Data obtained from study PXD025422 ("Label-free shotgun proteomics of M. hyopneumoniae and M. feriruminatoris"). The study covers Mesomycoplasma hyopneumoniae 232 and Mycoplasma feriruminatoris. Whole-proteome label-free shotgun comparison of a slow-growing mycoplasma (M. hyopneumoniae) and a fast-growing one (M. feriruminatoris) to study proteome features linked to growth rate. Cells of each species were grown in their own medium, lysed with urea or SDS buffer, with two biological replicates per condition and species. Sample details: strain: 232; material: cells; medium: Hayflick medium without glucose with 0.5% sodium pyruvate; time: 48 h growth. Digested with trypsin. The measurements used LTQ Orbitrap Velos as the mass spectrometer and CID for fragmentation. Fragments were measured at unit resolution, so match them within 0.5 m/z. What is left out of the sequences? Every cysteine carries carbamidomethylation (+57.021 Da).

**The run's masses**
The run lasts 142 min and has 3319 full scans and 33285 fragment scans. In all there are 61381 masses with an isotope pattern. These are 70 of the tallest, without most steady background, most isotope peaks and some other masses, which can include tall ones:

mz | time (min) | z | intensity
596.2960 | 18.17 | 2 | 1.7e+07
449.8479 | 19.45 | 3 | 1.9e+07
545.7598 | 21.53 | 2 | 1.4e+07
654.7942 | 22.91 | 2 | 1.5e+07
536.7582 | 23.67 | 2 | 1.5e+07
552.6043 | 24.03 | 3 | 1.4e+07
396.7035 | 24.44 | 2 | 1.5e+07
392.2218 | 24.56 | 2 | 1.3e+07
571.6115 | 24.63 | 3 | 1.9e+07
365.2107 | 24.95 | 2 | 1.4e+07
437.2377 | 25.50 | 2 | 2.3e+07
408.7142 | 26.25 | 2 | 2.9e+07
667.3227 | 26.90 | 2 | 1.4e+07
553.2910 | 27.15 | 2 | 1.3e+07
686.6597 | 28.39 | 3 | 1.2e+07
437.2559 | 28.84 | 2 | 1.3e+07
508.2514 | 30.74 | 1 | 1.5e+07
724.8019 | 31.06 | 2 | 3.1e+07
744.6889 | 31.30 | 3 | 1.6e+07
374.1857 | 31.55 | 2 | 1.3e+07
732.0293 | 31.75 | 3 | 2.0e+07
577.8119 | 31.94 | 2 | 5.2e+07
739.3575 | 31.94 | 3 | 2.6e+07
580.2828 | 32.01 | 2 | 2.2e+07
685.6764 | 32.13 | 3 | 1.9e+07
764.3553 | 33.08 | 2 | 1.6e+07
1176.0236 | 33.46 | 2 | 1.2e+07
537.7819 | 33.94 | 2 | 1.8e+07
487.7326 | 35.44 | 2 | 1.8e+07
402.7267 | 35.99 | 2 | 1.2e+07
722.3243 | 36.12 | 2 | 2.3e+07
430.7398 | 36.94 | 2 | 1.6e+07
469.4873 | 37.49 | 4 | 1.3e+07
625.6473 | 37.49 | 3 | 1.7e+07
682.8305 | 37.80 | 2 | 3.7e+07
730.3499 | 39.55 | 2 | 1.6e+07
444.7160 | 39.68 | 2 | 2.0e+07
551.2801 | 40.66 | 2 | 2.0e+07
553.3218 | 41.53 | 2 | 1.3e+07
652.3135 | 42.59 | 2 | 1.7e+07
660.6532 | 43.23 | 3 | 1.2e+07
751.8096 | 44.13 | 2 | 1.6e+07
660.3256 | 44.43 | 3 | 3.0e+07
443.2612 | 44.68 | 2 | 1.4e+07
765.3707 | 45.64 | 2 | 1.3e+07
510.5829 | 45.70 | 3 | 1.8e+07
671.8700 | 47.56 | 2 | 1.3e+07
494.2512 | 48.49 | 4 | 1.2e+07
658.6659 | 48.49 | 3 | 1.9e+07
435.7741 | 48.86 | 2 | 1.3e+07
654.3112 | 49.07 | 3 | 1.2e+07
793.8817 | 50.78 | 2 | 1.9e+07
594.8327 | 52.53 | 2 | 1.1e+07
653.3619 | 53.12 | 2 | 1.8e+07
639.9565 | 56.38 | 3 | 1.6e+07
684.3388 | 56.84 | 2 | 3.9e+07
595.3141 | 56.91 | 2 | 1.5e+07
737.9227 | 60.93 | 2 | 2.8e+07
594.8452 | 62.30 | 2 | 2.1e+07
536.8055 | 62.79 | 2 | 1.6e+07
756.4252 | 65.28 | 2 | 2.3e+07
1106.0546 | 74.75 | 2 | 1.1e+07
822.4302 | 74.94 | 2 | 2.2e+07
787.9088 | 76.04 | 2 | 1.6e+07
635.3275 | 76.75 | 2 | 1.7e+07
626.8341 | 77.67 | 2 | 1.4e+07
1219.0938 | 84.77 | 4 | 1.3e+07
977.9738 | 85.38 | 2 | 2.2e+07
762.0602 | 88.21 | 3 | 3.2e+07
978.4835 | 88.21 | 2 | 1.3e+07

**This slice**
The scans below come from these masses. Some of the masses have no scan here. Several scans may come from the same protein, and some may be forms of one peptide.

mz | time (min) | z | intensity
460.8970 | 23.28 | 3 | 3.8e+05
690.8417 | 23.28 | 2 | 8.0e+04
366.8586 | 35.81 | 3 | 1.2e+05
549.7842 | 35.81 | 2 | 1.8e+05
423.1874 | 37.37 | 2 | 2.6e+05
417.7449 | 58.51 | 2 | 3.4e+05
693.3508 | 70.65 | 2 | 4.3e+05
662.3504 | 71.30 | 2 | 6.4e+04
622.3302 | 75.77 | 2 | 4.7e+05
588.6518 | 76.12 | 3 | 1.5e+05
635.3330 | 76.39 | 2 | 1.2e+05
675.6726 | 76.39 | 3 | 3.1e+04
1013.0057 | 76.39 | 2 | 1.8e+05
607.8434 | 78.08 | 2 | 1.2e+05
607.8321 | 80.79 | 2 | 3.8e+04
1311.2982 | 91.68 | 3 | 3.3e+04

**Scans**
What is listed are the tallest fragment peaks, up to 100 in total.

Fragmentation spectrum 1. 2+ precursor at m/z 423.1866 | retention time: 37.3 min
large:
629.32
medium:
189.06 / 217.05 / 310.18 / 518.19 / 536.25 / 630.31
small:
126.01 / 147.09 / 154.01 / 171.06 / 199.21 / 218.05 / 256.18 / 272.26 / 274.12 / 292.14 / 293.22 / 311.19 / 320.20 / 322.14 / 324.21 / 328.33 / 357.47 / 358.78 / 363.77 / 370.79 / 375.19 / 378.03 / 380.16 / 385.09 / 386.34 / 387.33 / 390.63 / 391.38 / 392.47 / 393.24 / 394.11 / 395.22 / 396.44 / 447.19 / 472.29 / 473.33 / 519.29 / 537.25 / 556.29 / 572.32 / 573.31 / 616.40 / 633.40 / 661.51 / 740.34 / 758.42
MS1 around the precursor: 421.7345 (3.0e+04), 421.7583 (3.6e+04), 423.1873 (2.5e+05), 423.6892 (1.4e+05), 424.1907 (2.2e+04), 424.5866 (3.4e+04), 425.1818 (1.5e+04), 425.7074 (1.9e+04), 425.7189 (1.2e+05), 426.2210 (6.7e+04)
Peptide: SEGFDYK (confidence 99%)
Interpreted peaks:
| m/z | ion |
|---|---|
| 189.06 | a2 |
| 217.05 | b2 |
| 274.12 | b3 |
| 310.18 | y2 |
| 370.79 | y6-H2O++ |
| 518.19 | b5-H2O |
| 519.29 | b5-H2O isotope |
| 536.25 | b5 |
| 537.25 | b5 isotope |
| 572.32 | y4 |
| 573.31 | y4 isotope |
| 629.32 | y5 |
| 630.31 | y5 isotope |

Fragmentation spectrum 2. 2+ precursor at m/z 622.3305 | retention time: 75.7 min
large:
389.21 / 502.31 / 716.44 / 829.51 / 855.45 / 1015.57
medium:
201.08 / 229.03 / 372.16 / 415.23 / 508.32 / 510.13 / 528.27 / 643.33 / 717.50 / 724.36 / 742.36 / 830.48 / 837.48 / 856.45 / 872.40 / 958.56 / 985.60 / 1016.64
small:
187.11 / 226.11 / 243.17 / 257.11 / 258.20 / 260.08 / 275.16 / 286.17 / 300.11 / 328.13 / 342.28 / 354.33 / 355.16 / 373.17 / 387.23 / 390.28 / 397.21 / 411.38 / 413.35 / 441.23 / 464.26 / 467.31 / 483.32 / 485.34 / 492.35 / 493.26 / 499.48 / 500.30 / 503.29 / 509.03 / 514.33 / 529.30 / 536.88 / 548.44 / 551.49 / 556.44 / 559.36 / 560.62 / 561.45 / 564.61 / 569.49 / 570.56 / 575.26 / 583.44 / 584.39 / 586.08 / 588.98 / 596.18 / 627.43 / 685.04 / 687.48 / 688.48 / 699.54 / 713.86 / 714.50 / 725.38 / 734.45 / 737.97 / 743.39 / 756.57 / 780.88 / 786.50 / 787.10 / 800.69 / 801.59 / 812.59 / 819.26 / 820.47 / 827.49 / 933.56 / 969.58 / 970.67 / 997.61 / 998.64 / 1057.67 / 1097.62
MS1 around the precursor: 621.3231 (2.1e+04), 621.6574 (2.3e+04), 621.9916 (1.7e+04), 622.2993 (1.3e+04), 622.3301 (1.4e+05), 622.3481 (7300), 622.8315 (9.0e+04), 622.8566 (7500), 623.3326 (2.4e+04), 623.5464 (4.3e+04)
Peptide: DLGELDVLNQK (confidence 99%)
Interpreted peaks:
| m/z | ion |
|---|---|
| 201.08 | a2 |
| 229.03 | b2 |
| 275.16 | y2 |
| 286.17 | b3 |
| 372.16 | y3-NH3 |
| 373.17 | y3-NH3 isotope |
| 387.23 | a4 |
| 389.21 | y3 |
| 390.28 | y3 isotope |
| 397.21 | b4-H2O |
| 415.23 | b4 |
| 485.34 | y4-NH3 |
| 502.31 | y4 |
| 503.29 | y4 isotope |
| 508.32 | y9++ |
| 510.13 | b5-H2O |
| 528.27 | b5 |
| 529.30 | b5 isotope |
| 643.33 | b6 |
| 716.44 | y6 |
| 717.50 | y6 isotope |
| 724.36 | b7-H2O |
| 725.38 | b7-H2O isotope |
| 742.36 | b7 |
| 743.39 | b7 isotope |
| 829.51 | y7 |
| 830.48 | y7 isotope |
| 837.48 | b8-H2O |
| 855.45 | b8 |
| 856.45 | b8 isotope |
| 958.56 | y8 |
| 969.58 | b9 |
| 970.67 | b9 isotope |
| 997.61 | y9-H2O |
| 1015.57 | y9 |
| 1016.64 | y9 isotope |
| 1097.62 | b10 |

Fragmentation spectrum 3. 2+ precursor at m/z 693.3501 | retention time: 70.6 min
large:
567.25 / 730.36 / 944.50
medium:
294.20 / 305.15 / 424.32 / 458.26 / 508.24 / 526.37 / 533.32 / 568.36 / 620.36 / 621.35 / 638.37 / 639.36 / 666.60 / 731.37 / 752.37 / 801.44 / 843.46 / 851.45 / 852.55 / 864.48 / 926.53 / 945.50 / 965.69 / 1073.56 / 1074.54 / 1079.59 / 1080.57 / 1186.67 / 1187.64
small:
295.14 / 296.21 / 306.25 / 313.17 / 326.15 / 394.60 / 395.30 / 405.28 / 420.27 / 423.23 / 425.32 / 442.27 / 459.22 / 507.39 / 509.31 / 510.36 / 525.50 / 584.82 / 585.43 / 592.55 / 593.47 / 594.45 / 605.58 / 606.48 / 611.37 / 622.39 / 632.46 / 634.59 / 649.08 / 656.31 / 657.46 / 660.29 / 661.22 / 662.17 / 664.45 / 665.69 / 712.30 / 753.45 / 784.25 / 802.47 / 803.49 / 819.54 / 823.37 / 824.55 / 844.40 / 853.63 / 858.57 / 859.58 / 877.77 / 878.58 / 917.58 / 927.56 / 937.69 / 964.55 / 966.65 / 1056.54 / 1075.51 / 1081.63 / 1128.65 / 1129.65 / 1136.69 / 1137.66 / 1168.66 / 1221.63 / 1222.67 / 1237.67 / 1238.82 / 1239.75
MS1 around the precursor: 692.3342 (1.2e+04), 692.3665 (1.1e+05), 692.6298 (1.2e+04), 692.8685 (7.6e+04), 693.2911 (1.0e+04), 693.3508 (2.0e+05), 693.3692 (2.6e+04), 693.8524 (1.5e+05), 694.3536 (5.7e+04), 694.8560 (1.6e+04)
Peptide: QALETIYGSEFK (confidence 99%)
Interpreted peaks:
| m/z | ion |
|---|---|
| 294.20 | y2 |
| 313.17 | b3 |
| 405.28 | y3-H2O |
| 423.23 | y3 |
| 424.32 | b4-H2O |
| 442.27 | b4 |
| 510.36 | y4 |
| 526.37 | b5-NH3 |
| 567.25 | y5 |
| 568.36 | y5 isotope |
| 638.37 | b6-H2O |
| 656.31 | b6 |
| 730.36 | y6 |
| 731.37 | y6 isotope |
| 801.44 | b7-H2O |
| 819.54 | b7 |
| 843.46 | y7 |
| 844.40 | y7 isotope |
| 926.53 | y8-H2O |
| 944.50 | y8 |
| 1056.54 | y9-NH3 |
| 1073.56 | y9 |
| 1074.54 | b10-H2O |
| 1168.66 | y10-H2O |
| 1186.67 | y10 |
| 1187.64 | y10 isotope |
| 1221.63 | b11-H2O |

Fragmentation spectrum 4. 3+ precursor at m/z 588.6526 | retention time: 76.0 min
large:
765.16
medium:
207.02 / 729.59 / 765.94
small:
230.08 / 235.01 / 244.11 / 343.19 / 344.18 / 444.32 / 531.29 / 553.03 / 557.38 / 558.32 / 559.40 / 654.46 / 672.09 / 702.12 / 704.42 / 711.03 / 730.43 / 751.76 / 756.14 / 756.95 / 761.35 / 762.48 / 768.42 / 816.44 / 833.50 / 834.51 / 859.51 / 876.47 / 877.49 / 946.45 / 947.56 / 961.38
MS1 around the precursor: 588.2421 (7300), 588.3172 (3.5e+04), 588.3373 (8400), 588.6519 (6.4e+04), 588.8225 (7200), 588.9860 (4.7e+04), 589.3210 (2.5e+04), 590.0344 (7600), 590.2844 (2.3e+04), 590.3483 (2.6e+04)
Peptide: SFADKPGLADGFITVPK selected as M+1 (confidence 99%)
Interpreted peaks:
| m/z | ion |
|---|---|
| 207.02 | a2 |
| 235.01 | b2 |
| 444.32 | y4 |
| 557.38 | y5 |
| 558.32 | y5 isotope |
| 672.09 | y13++ |
| 729.59 | y14++ |
| 756.14 | y15-H2O++ |
| 761.35 | y7 |
| 762.48 | y7 isotope |
| 765.16 | y15++ |
| 816.44 | b8 |
| 876.47 | y8 |
| 877.49 | y8 isotope |

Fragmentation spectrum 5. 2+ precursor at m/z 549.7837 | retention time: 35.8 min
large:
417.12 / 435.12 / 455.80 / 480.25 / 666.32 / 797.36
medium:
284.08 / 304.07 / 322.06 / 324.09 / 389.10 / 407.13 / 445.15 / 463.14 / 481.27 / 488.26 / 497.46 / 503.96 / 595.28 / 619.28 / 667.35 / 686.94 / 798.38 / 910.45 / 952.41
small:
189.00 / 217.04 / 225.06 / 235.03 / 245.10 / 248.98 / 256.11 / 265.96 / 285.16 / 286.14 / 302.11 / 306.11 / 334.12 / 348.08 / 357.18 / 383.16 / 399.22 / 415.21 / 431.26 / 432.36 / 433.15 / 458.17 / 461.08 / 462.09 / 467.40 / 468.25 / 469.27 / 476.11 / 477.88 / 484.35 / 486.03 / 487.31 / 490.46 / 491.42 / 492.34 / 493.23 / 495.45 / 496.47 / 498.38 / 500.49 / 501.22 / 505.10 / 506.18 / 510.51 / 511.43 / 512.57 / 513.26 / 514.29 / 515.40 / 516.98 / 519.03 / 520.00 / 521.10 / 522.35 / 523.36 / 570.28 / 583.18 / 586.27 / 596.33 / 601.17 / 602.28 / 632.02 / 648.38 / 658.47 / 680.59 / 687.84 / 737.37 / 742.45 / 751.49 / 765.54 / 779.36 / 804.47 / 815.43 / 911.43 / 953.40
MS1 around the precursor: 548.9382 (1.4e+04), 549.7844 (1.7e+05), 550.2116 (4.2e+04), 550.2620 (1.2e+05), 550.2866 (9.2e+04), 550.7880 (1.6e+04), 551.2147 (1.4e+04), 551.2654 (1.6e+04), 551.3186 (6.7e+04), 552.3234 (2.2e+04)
Peptide: STIMADPVHK (confidence 99%)
Interpreted peaks:
| m/z | ion |
|---|---|
| 189.00 | b2 |
| 284.08 | b3-H2O or y2 |
| 302.11 | b3 |
| 383.16 | y3 |
| 415.21 | b4-H2O |
| 433.15 | b4 |
| 455.80 | y8++ |
| 463.14 | y4-NH3 |
| 480.25 | y4 |
| 481.27 | y4 isotope |
| 497.46 | y9-H2O++ |
| 595.28 | y5 |
| 596.33 | y5 isotope |
| 619.28 | b6 |
| 666.32 | y6 |
| 667.35 | y6 isotope |
| 779.36 | y7-H2O |
| 797.36 | y7 |
| 798.38 | y7 isotope |
| 815.43 | b8 |
| 910.45 | y8 |
| 911.43 | y8 isotope |
| 952.41 | b9 |
| 953.40 | b9 isotope |

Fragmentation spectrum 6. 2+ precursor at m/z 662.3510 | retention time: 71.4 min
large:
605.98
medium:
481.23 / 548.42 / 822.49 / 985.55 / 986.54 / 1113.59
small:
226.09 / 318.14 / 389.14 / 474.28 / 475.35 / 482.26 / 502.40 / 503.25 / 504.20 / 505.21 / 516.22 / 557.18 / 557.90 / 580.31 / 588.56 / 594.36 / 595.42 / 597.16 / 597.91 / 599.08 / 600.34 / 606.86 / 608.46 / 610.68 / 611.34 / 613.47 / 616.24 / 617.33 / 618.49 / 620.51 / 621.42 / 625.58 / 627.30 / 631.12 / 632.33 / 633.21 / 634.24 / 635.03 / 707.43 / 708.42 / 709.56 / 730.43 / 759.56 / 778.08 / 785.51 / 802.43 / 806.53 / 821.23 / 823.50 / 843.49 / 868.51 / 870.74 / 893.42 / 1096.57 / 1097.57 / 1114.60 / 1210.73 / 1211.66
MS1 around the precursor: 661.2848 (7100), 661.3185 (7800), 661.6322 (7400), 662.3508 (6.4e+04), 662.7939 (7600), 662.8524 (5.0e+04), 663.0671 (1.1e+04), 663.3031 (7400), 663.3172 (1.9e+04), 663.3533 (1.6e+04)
Peptide: LPQYDLIYGGGK (confidence 99%)
Interpreted peaks:
| m/z | ion |
|---|---|
| 318.14 | y4 |
| 481.23 | y5 |
| 482.26 | y5 isotope |
| 548.42 | y10-H2O++ |
| 594.36 | y6 |
| 595.42 | y6 isotope |
| 605.98 | y11++ |
| 617.33 | b5 |
| 707.43 | y7 |
| 708.42 | y7 isotope |
| 730.43 | b6 |
| 822.49 | y8 |
| 823.50 | y8 isotope |
| 985.55 | y9 |
| 986.54 | y9 isotope |
| 1096.57 | y10-NH3 |
| 1097.57 | y10-NH3 isotope |
| 1113.59 | y10 |
| 1114.60 | y10 isotope |

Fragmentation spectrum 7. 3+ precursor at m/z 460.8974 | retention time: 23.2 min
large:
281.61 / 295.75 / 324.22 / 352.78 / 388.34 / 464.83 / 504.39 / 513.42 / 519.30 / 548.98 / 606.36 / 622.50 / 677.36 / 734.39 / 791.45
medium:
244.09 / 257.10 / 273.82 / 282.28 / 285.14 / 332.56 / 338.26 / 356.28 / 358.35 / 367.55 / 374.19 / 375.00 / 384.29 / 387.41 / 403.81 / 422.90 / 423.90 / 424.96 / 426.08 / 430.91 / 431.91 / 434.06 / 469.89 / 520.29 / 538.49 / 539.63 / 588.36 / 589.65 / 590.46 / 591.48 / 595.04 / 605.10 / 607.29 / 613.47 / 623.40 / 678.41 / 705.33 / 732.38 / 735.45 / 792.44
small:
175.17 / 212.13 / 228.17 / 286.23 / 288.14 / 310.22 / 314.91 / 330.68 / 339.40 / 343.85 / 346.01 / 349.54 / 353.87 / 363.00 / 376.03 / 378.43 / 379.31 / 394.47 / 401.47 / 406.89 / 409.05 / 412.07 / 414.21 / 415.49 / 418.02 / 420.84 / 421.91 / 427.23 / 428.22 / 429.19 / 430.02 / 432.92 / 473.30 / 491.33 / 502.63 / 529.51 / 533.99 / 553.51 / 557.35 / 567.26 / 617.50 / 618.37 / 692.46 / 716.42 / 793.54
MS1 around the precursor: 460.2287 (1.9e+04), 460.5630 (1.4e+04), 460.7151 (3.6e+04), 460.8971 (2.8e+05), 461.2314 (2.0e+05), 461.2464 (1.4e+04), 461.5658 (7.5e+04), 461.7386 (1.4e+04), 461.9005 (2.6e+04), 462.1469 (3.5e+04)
Peptide: HFAPHGGASGSSIR (confidence 99%)
Interpreted peaks:
| m/z | ion |
|---|---|
| 175.17 | y1 |
| 257.10 | a2 |
| 285.14 | b2 |
| 295.75 | b5++ |
| 324.22 | b6++ |
| 352.78 | b7++ |
| 356.28 | b3 |
| 388.34 | b8++ |
| 422.90 | b9-H2O++ |
| 431.91 | b9++ |
| 464.83 | y10++ |
| 513.42 | y11++ |
| 519.30 | y5 |
| 520.29 | y5 isotope |
| 548.98 | y12++ |
| 588.36 | y6-H2O |
| 606.36 | y6 |
| 607.29 | y6 isotope |
| 622.50 | y13++ |
| 677.36 | y7 |
| 678.41 | y7 isotope |
| 734.39 | y8 |
| 735.45 | y8 isotope |
| 791.45 | y9 |
| 792.44 | y9 isotope |

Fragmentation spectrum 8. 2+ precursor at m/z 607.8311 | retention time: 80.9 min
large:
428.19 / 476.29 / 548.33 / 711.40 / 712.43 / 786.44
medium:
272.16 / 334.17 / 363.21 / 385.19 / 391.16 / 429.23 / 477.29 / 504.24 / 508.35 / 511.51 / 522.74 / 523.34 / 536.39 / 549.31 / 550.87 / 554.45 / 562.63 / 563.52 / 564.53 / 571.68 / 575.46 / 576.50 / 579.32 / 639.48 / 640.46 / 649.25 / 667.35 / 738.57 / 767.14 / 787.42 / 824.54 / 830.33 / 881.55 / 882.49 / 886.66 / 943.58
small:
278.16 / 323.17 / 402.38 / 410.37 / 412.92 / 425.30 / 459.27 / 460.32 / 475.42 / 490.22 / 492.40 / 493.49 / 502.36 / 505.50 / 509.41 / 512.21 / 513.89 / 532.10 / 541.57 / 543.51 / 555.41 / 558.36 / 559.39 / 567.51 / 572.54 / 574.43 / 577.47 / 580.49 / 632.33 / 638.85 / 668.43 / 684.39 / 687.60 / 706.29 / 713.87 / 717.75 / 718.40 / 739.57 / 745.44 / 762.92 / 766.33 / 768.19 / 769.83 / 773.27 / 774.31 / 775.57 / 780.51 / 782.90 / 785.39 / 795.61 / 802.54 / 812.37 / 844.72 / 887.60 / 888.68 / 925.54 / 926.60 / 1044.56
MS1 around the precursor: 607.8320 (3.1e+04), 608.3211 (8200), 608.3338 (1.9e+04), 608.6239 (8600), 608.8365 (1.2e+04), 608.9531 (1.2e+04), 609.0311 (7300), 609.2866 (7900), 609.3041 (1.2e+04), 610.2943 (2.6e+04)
Peptide: LGYGLYYIPR (confidence 99%)
Interpreted peaks:
| m/z | ion |
|---|---|
| 272.16 | y2 |
| 334.17 | b3 |
| 363.21 | a4 |
| 385.19 | y3 |
| 391.16 | b4 |
| 504.24 | b5 |
| 522.74 | y8++ |
| 548.33 | y4 |
| 549.31 | y4 isotope |
| 649.25 | b6-H2O |
| 667.35 | b6 |
| 668.43 | b6 isotope |
| 711.40 | y5 |
| 712.43 | y5 isotope |
| 812.37 | b7-H2O |
| 824.54 | y6 |
| 830.33 | b7 |
| 881.55 | y7 |
| 882.49 | y7 isotope |
| 925.54 | b8-H2O |
| 943.58 | b8 |
| 1044.56 | y8 |

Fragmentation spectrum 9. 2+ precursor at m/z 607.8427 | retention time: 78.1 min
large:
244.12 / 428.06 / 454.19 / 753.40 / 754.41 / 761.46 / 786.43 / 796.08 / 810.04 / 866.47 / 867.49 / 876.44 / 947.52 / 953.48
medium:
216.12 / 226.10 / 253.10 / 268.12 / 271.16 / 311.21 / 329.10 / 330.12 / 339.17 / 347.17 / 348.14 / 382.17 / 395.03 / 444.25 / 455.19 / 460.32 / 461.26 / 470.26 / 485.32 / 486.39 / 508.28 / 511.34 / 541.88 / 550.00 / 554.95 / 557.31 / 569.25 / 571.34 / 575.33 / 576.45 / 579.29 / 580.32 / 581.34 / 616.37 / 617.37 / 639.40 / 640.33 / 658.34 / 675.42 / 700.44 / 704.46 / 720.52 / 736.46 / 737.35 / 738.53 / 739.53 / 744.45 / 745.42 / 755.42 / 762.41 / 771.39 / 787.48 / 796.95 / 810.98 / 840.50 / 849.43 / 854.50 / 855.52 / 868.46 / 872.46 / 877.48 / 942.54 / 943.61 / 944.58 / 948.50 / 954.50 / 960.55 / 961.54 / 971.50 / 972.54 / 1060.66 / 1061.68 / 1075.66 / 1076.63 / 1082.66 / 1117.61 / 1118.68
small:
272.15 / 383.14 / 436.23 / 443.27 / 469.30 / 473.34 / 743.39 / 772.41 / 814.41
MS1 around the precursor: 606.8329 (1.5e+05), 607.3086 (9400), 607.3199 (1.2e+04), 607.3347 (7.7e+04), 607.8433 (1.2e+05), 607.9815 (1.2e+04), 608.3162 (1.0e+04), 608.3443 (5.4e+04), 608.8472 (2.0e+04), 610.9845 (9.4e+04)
Peptide: PGLADGFITVPK (confidence 99%)
Interpreted peaks:
| m/z | ion |
|---|---|
| 226.10 | y2-H2O |
| 244.12 | y2 |
| 268.12 | b3 |
| 311.21 | a4 |
| 339.17 | b4 |
| 436.23 | b5-H2O |
| 444.25 | y4 |
| 454.19 | b5 |
| 455.19 | b5 isotope |
| 557.31 | y5 |
| 640.33 | b7-H2O |
| 658.34 | b7 |
| 704.46 | y6 |
| 744.45 | y7-NH3 |
| 753.40 | b8-H2O |
| 761.46 | y7 |
| 762.41 | y7 isotope |
| 771.39 | b8 |
| 772.41 | b8 isotope |
| 872.46 | b9 |
| 876.44 | y8 |
| 877.48 | y8 isotope |
| 947.52 | y9 |
| 948.50 | y9 isotope |
| 953.48 | b10-H2O |
| 954.50 | b10-H2O isotope |
| 971.50 | b10 |
| 972.54 | b10 isotope |
| 1060.66 | y10 |
| 1061.68 | y10 isotope |
| 1117.61 | y11 |
| 1118.68 | y11 isotope |

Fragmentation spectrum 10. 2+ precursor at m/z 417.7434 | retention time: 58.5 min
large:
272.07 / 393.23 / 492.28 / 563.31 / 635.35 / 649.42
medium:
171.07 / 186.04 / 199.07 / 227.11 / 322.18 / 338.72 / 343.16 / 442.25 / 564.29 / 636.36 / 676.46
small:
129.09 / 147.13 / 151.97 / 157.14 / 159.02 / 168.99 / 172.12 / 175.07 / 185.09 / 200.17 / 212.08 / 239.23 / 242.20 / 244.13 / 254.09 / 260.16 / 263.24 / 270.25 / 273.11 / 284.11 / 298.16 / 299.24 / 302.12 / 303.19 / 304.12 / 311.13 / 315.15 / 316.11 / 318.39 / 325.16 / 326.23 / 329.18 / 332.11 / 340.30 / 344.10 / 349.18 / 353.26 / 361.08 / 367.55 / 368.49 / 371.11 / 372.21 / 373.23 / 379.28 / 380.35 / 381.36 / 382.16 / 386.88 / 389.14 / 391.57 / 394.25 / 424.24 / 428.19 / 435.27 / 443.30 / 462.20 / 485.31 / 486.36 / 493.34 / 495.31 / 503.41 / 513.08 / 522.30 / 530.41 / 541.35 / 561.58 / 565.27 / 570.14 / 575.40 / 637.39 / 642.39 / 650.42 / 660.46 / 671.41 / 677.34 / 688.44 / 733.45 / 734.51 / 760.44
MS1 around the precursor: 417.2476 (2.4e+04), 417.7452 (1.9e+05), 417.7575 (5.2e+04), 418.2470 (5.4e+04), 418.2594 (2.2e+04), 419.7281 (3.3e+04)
Peptide: TGLAVAFR (confidence 99%)
Interpreted peaks:
| m/z | ion |
|---|---|
| 159.02 | b2 |
| 175.07 | y1 |
| 254.09 | b3-H2O |
| 272.07 | b3 |
| 315.15 | a4 |
| 322.18 | y2 |
| 325.16 | b4-H2O |
| 338.72 | y6++ |
| 343.16 | b4 |
| 393.23 | y3 |
| 394.25 | y3 isotope |
| 424.24 | b5-H2O |
| 442.25 | b5 |
| 443.30 | b5 isotope |
| 492.28 | y4 |
| 493.34 | y4 isotope |
| 495.31 | b6-H2O |
| 563.31 | y5 |
| 564.29 | y5 isotope |
| 676.46 | y6 |
| 677.34 | y6 isotope |
| 733.45 | y7 |

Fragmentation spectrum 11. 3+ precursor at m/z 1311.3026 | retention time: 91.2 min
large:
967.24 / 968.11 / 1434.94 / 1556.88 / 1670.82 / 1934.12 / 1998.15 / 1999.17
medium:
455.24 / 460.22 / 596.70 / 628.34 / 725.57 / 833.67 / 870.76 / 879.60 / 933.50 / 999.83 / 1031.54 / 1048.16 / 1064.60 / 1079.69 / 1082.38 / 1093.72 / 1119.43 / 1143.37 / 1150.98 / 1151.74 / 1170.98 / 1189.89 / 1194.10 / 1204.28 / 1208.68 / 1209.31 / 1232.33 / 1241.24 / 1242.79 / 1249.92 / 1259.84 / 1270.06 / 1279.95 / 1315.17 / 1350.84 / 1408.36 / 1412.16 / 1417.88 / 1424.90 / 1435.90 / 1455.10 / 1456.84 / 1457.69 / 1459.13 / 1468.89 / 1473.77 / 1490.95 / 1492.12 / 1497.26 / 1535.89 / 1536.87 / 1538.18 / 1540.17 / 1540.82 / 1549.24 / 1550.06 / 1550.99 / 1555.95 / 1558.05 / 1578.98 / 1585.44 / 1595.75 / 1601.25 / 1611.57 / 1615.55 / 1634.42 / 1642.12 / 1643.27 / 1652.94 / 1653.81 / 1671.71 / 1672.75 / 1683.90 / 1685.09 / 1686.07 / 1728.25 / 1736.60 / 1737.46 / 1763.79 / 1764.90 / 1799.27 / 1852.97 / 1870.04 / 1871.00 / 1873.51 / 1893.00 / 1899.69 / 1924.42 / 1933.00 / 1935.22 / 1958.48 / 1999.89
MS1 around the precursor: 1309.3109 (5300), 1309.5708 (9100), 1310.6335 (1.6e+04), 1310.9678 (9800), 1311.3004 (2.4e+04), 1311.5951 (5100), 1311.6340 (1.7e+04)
Peptide: no reliable match

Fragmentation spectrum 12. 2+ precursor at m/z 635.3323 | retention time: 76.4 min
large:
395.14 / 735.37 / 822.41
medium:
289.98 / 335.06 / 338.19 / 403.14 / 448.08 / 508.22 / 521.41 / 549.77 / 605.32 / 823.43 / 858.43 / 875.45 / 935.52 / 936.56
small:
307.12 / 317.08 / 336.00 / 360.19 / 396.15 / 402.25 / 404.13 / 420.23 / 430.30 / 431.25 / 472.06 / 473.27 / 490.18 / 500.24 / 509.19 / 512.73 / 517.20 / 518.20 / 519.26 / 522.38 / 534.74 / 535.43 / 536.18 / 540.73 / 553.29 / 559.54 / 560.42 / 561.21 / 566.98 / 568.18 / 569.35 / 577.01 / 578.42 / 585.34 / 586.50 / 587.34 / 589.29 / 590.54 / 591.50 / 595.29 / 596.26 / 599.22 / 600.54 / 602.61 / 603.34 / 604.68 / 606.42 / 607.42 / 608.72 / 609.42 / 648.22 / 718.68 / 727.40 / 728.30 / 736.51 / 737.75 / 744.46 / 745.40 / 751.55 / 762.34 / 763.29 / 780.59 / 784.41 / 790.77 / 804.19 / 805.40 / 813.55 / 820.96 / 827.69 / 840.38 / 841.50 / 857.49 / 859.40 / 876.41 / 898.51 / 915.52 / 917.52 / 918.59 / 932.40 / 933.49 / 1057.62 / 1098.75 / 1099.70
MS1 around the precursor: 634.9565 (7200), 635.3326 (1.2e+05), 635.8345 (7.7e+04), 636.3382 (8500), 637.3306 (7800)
Peptide: GNYLSLNIGYR (confidence 99%)
Interpreted peaks:
| m/z | ion |
|---|---|
| 307.12 | a3 |
| 317.08 | b3-H2O |
| 335.06 | b3 |
| 338.19 | y2 |
| 395.14 | y3 |
| 396.15 | y3 isotope |
| 420.23 | a4 |
| 448.08 | b4 |
| 490.18 | y4-H2O |
| 508.22 | y4 |
| 509.19 | y4 isotope |
| 517.20 | b5-H2O |
| 518.20 | b5-NH3 |
| 519.26 | b5-NH3 isotope |
| 549.77 | y9++ |
| 605.32 | y5-NH3 |
| 606.42 | y5-NH3 isotope |
| 648.22 | b6 |
| 735.37 | y6 |
| 736.51 | y6 isotope |
| 762.34 | b7 |
| 763.29 | b7 isotope |
| 822.41 | y7 |
| 823.43 | y7 isotope |
| 857.49 | b8-H2O |
| 858.43 | b8-NH3 |
| 859.40 | b8-NH3 isotope |
| 875.45 | b8 |
| 876.41 | b8 isotope |
| 917.52 | y8-H2O |
| 932.40 | b9 |
| 933.49 | b9 isotope |
| 935.52 | y8 |
| 936.56 | y8 isotope |

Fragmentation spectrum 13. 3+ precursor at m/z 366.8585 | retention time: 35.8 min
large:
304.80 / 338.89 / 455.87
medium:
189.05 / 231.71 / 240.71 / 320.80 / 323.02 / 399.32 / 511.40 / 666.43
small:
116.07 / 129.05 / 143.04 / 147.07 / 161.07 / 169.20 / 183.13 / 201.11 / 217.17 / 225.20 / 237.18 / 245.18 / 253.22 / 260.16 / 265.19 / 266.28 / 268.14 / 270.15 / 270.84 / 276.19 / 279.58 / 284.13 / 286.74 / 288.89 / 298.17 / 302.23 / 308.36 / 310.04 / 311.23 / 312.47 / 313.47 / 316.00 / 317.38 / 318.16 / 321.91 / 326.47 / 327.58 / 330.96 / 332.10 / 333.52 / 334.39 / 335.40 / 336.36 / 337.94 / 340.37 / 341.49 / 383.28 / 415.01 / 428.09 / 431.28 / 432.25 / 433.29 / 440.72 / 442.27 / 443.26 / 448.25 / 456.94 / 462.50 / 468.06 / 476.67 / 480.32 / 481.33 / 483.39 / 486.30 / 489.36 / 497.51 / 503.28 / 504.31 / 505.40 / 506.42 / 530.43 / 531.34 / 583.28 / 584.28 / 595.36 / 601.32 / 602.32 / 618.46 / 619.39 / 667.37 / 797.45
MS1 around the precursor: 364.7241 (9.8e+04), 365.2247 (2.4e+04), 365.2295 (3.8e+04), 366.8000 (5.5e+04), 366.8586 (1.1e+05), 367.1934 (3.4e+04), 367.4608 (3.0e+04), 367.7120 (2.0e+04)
Same neutral mass as scan 5, at another charge and at about the same time. Shared peaks include scan 5's b2, y4, y6 and y8++.
Peptide: STIMADPVHK (confidence 99%)
Interpreted peaks:
| m/z | ion |
|---|---|
| 161.07 | a2 |
| 189.05 | b2 |
| 240.71 | y4++ |
| 399.32 | y7++ or b8-H2O++ |
| 455.87 | y8++ |
| 480.32 | y4 |
| 481.33 | y4 isotope |
| 504.31 | b5 |
| 506.42 | y9++ |
| 666.43 | y6 |
| 667.37 | y6 isotope |

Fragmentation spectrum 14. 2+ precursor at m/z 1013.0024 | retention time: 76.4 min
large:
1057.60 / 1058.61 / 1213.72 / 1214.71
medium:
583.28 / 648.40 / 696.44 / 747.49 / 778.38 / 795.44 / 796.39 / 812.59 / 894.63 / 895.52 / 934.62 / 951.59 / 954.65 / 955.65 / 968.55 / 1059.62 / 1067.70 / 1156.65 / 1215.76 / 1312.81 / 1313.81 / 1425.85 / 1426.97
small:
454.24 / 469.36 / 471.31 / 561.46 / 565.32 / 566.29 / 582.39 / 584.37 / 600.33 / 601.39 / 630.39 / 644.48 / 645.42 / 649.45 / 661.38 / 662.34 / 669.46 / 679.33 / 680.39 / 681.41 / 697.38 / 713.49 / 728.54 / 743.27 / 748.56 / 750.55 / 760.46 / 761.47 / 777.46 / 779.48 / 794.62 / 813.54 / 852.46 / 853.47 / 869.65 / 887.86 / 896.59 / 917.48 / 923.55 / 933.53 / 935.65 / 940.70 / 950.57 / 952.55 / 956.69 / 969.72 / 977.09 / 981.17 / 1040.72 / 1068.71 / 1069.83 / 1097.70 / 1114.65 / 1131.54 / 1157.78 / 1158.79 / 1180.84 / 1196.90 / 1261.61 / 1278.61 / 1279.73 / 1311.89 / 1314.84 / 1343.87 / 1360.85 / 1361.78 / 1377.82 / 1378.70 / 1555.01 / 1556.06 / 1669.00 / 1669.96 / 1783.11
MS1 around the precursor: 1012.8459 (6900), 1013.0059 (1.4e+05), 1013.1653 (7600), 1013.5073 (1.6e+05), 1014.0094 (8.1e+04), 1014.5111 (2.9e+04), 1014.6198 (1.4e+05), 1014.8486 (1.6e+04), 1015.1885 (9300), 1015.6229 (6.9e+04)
Peptide: NQNNELVGVYFVSNQTAK (confidence 99%)
Interpreted peaks:
| m/z | ion |
|---|---|
| 454.24 | b4-NH3 |
| 471.31 | b4 |
| 561.46 | y5 |
| 582.39 | b5-H2O |
| 583.28 | b5-NH3 |
| 584.37 | b5-NH3 isotope |
| 600.33 | b5 |
| 630.39 | y6-H2O |
| 648.40 | y6 |
| 649.45 | y6 isotope |
| 696.44 | b6-NH3 |
| 697.38 | b6-NH3 isotope |
| 747.49 | y7 |
| 748.56 | y7 isotope |
| 778.38 | y14++ |
| 795.44 | b7-NH3 |
| 796.39 | b7-NH3 isotope |
| 812.59 | b7 |
| 813.54 | b7 isotope |
| 852.46 | b8-NH3 |
| 853.47 | b8-NH3 isotope |
| 894.63 | y8 |
| 895.52 | y8 isotope |
| 950.57 | b9-H2O |
| 951.59 | b9-NH3 |
| 952.55 | b9-NH3 isotope |
| 968.55 | b9 |
| 969.72 | b9 isotope |
| 1057.60 | y9 |
| 1058.61 | y9 isotope |
| 1114.65 | b10-NH3 |
| 1131.54 | b10 |
| 1156.65 | y10 |
| 1157.78 | y10 isotope |
| 1213.72 | y11 |
| 1214.71 | y11 isotope |
| 1261.61 | b11-NH3 |
| 1278.61 | b11 |
| 1279.73 | b11 isotope |
| 1312.81 | y12 |
| 1313.81 | y12 isotope |
| 1377.82 | b12 |
| 1378.70 | b12 isotope |
| 1425.85 | y13 |
| 1426.97 | y13 isotope |
| 1555.01 | y14 |
| 1556.06 | y14 isotope |
| 1669.00 | y15 |
| 1669.96 | y15 isotope |
| 1783.11 | y16 |

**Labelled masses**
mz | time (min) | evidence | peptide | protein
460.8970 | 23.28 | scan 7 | HFAPHGGASGSSIR | mhp640
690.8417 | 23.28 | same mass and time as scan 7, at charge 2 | HFAPHGGASGSSIR | mhp640
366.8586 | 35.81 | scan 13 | STIMADPVHK | mhp640
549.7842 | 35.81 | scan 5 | STIMADPVHK | mhp640
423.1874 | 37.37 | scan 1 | SEGFDYK | mhp640
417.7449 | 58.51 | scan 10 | TGLAVAFR | mhp640
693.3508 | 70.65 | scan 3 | QALETIYGSEFK | mhp640
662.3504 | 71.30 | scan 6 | LPQYDLIYGGGK | mhp640
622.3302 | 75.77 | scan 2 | DLGELDVLNQK | mhp640
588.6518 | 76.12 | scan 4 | SFADKPGLADGFITVPK selected as M+1 | mhp640
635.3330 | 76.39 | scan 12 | GNYLSLNIGYR | mhp640
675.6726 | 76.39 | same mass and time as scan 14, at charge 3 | NQNNELVGVYFVSNQTAK | mhp640
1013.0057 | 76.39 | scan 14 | NQNNELVGVYFVSNQTAK | mhp640
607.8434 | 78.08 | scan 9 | PGLADGFITVPK | mhp640
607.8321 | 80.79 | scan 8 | LGYGLYYIPR | mhp640
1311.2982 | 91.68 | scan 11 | unknown | -

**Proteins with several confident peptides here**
- Scans 1, 2, 3, 4, 5, 6, 7, 8, 9, 10, 12, 13 and 14: 12 peptides of Membrane lipoprotein (mhp640, Q5ZZR7, Mesomycoplasma hyopneumoniae). These scans cover residues 631-658, 666-675, 692-702, 705-761, 769-780 and 788-799 of its 822 residues.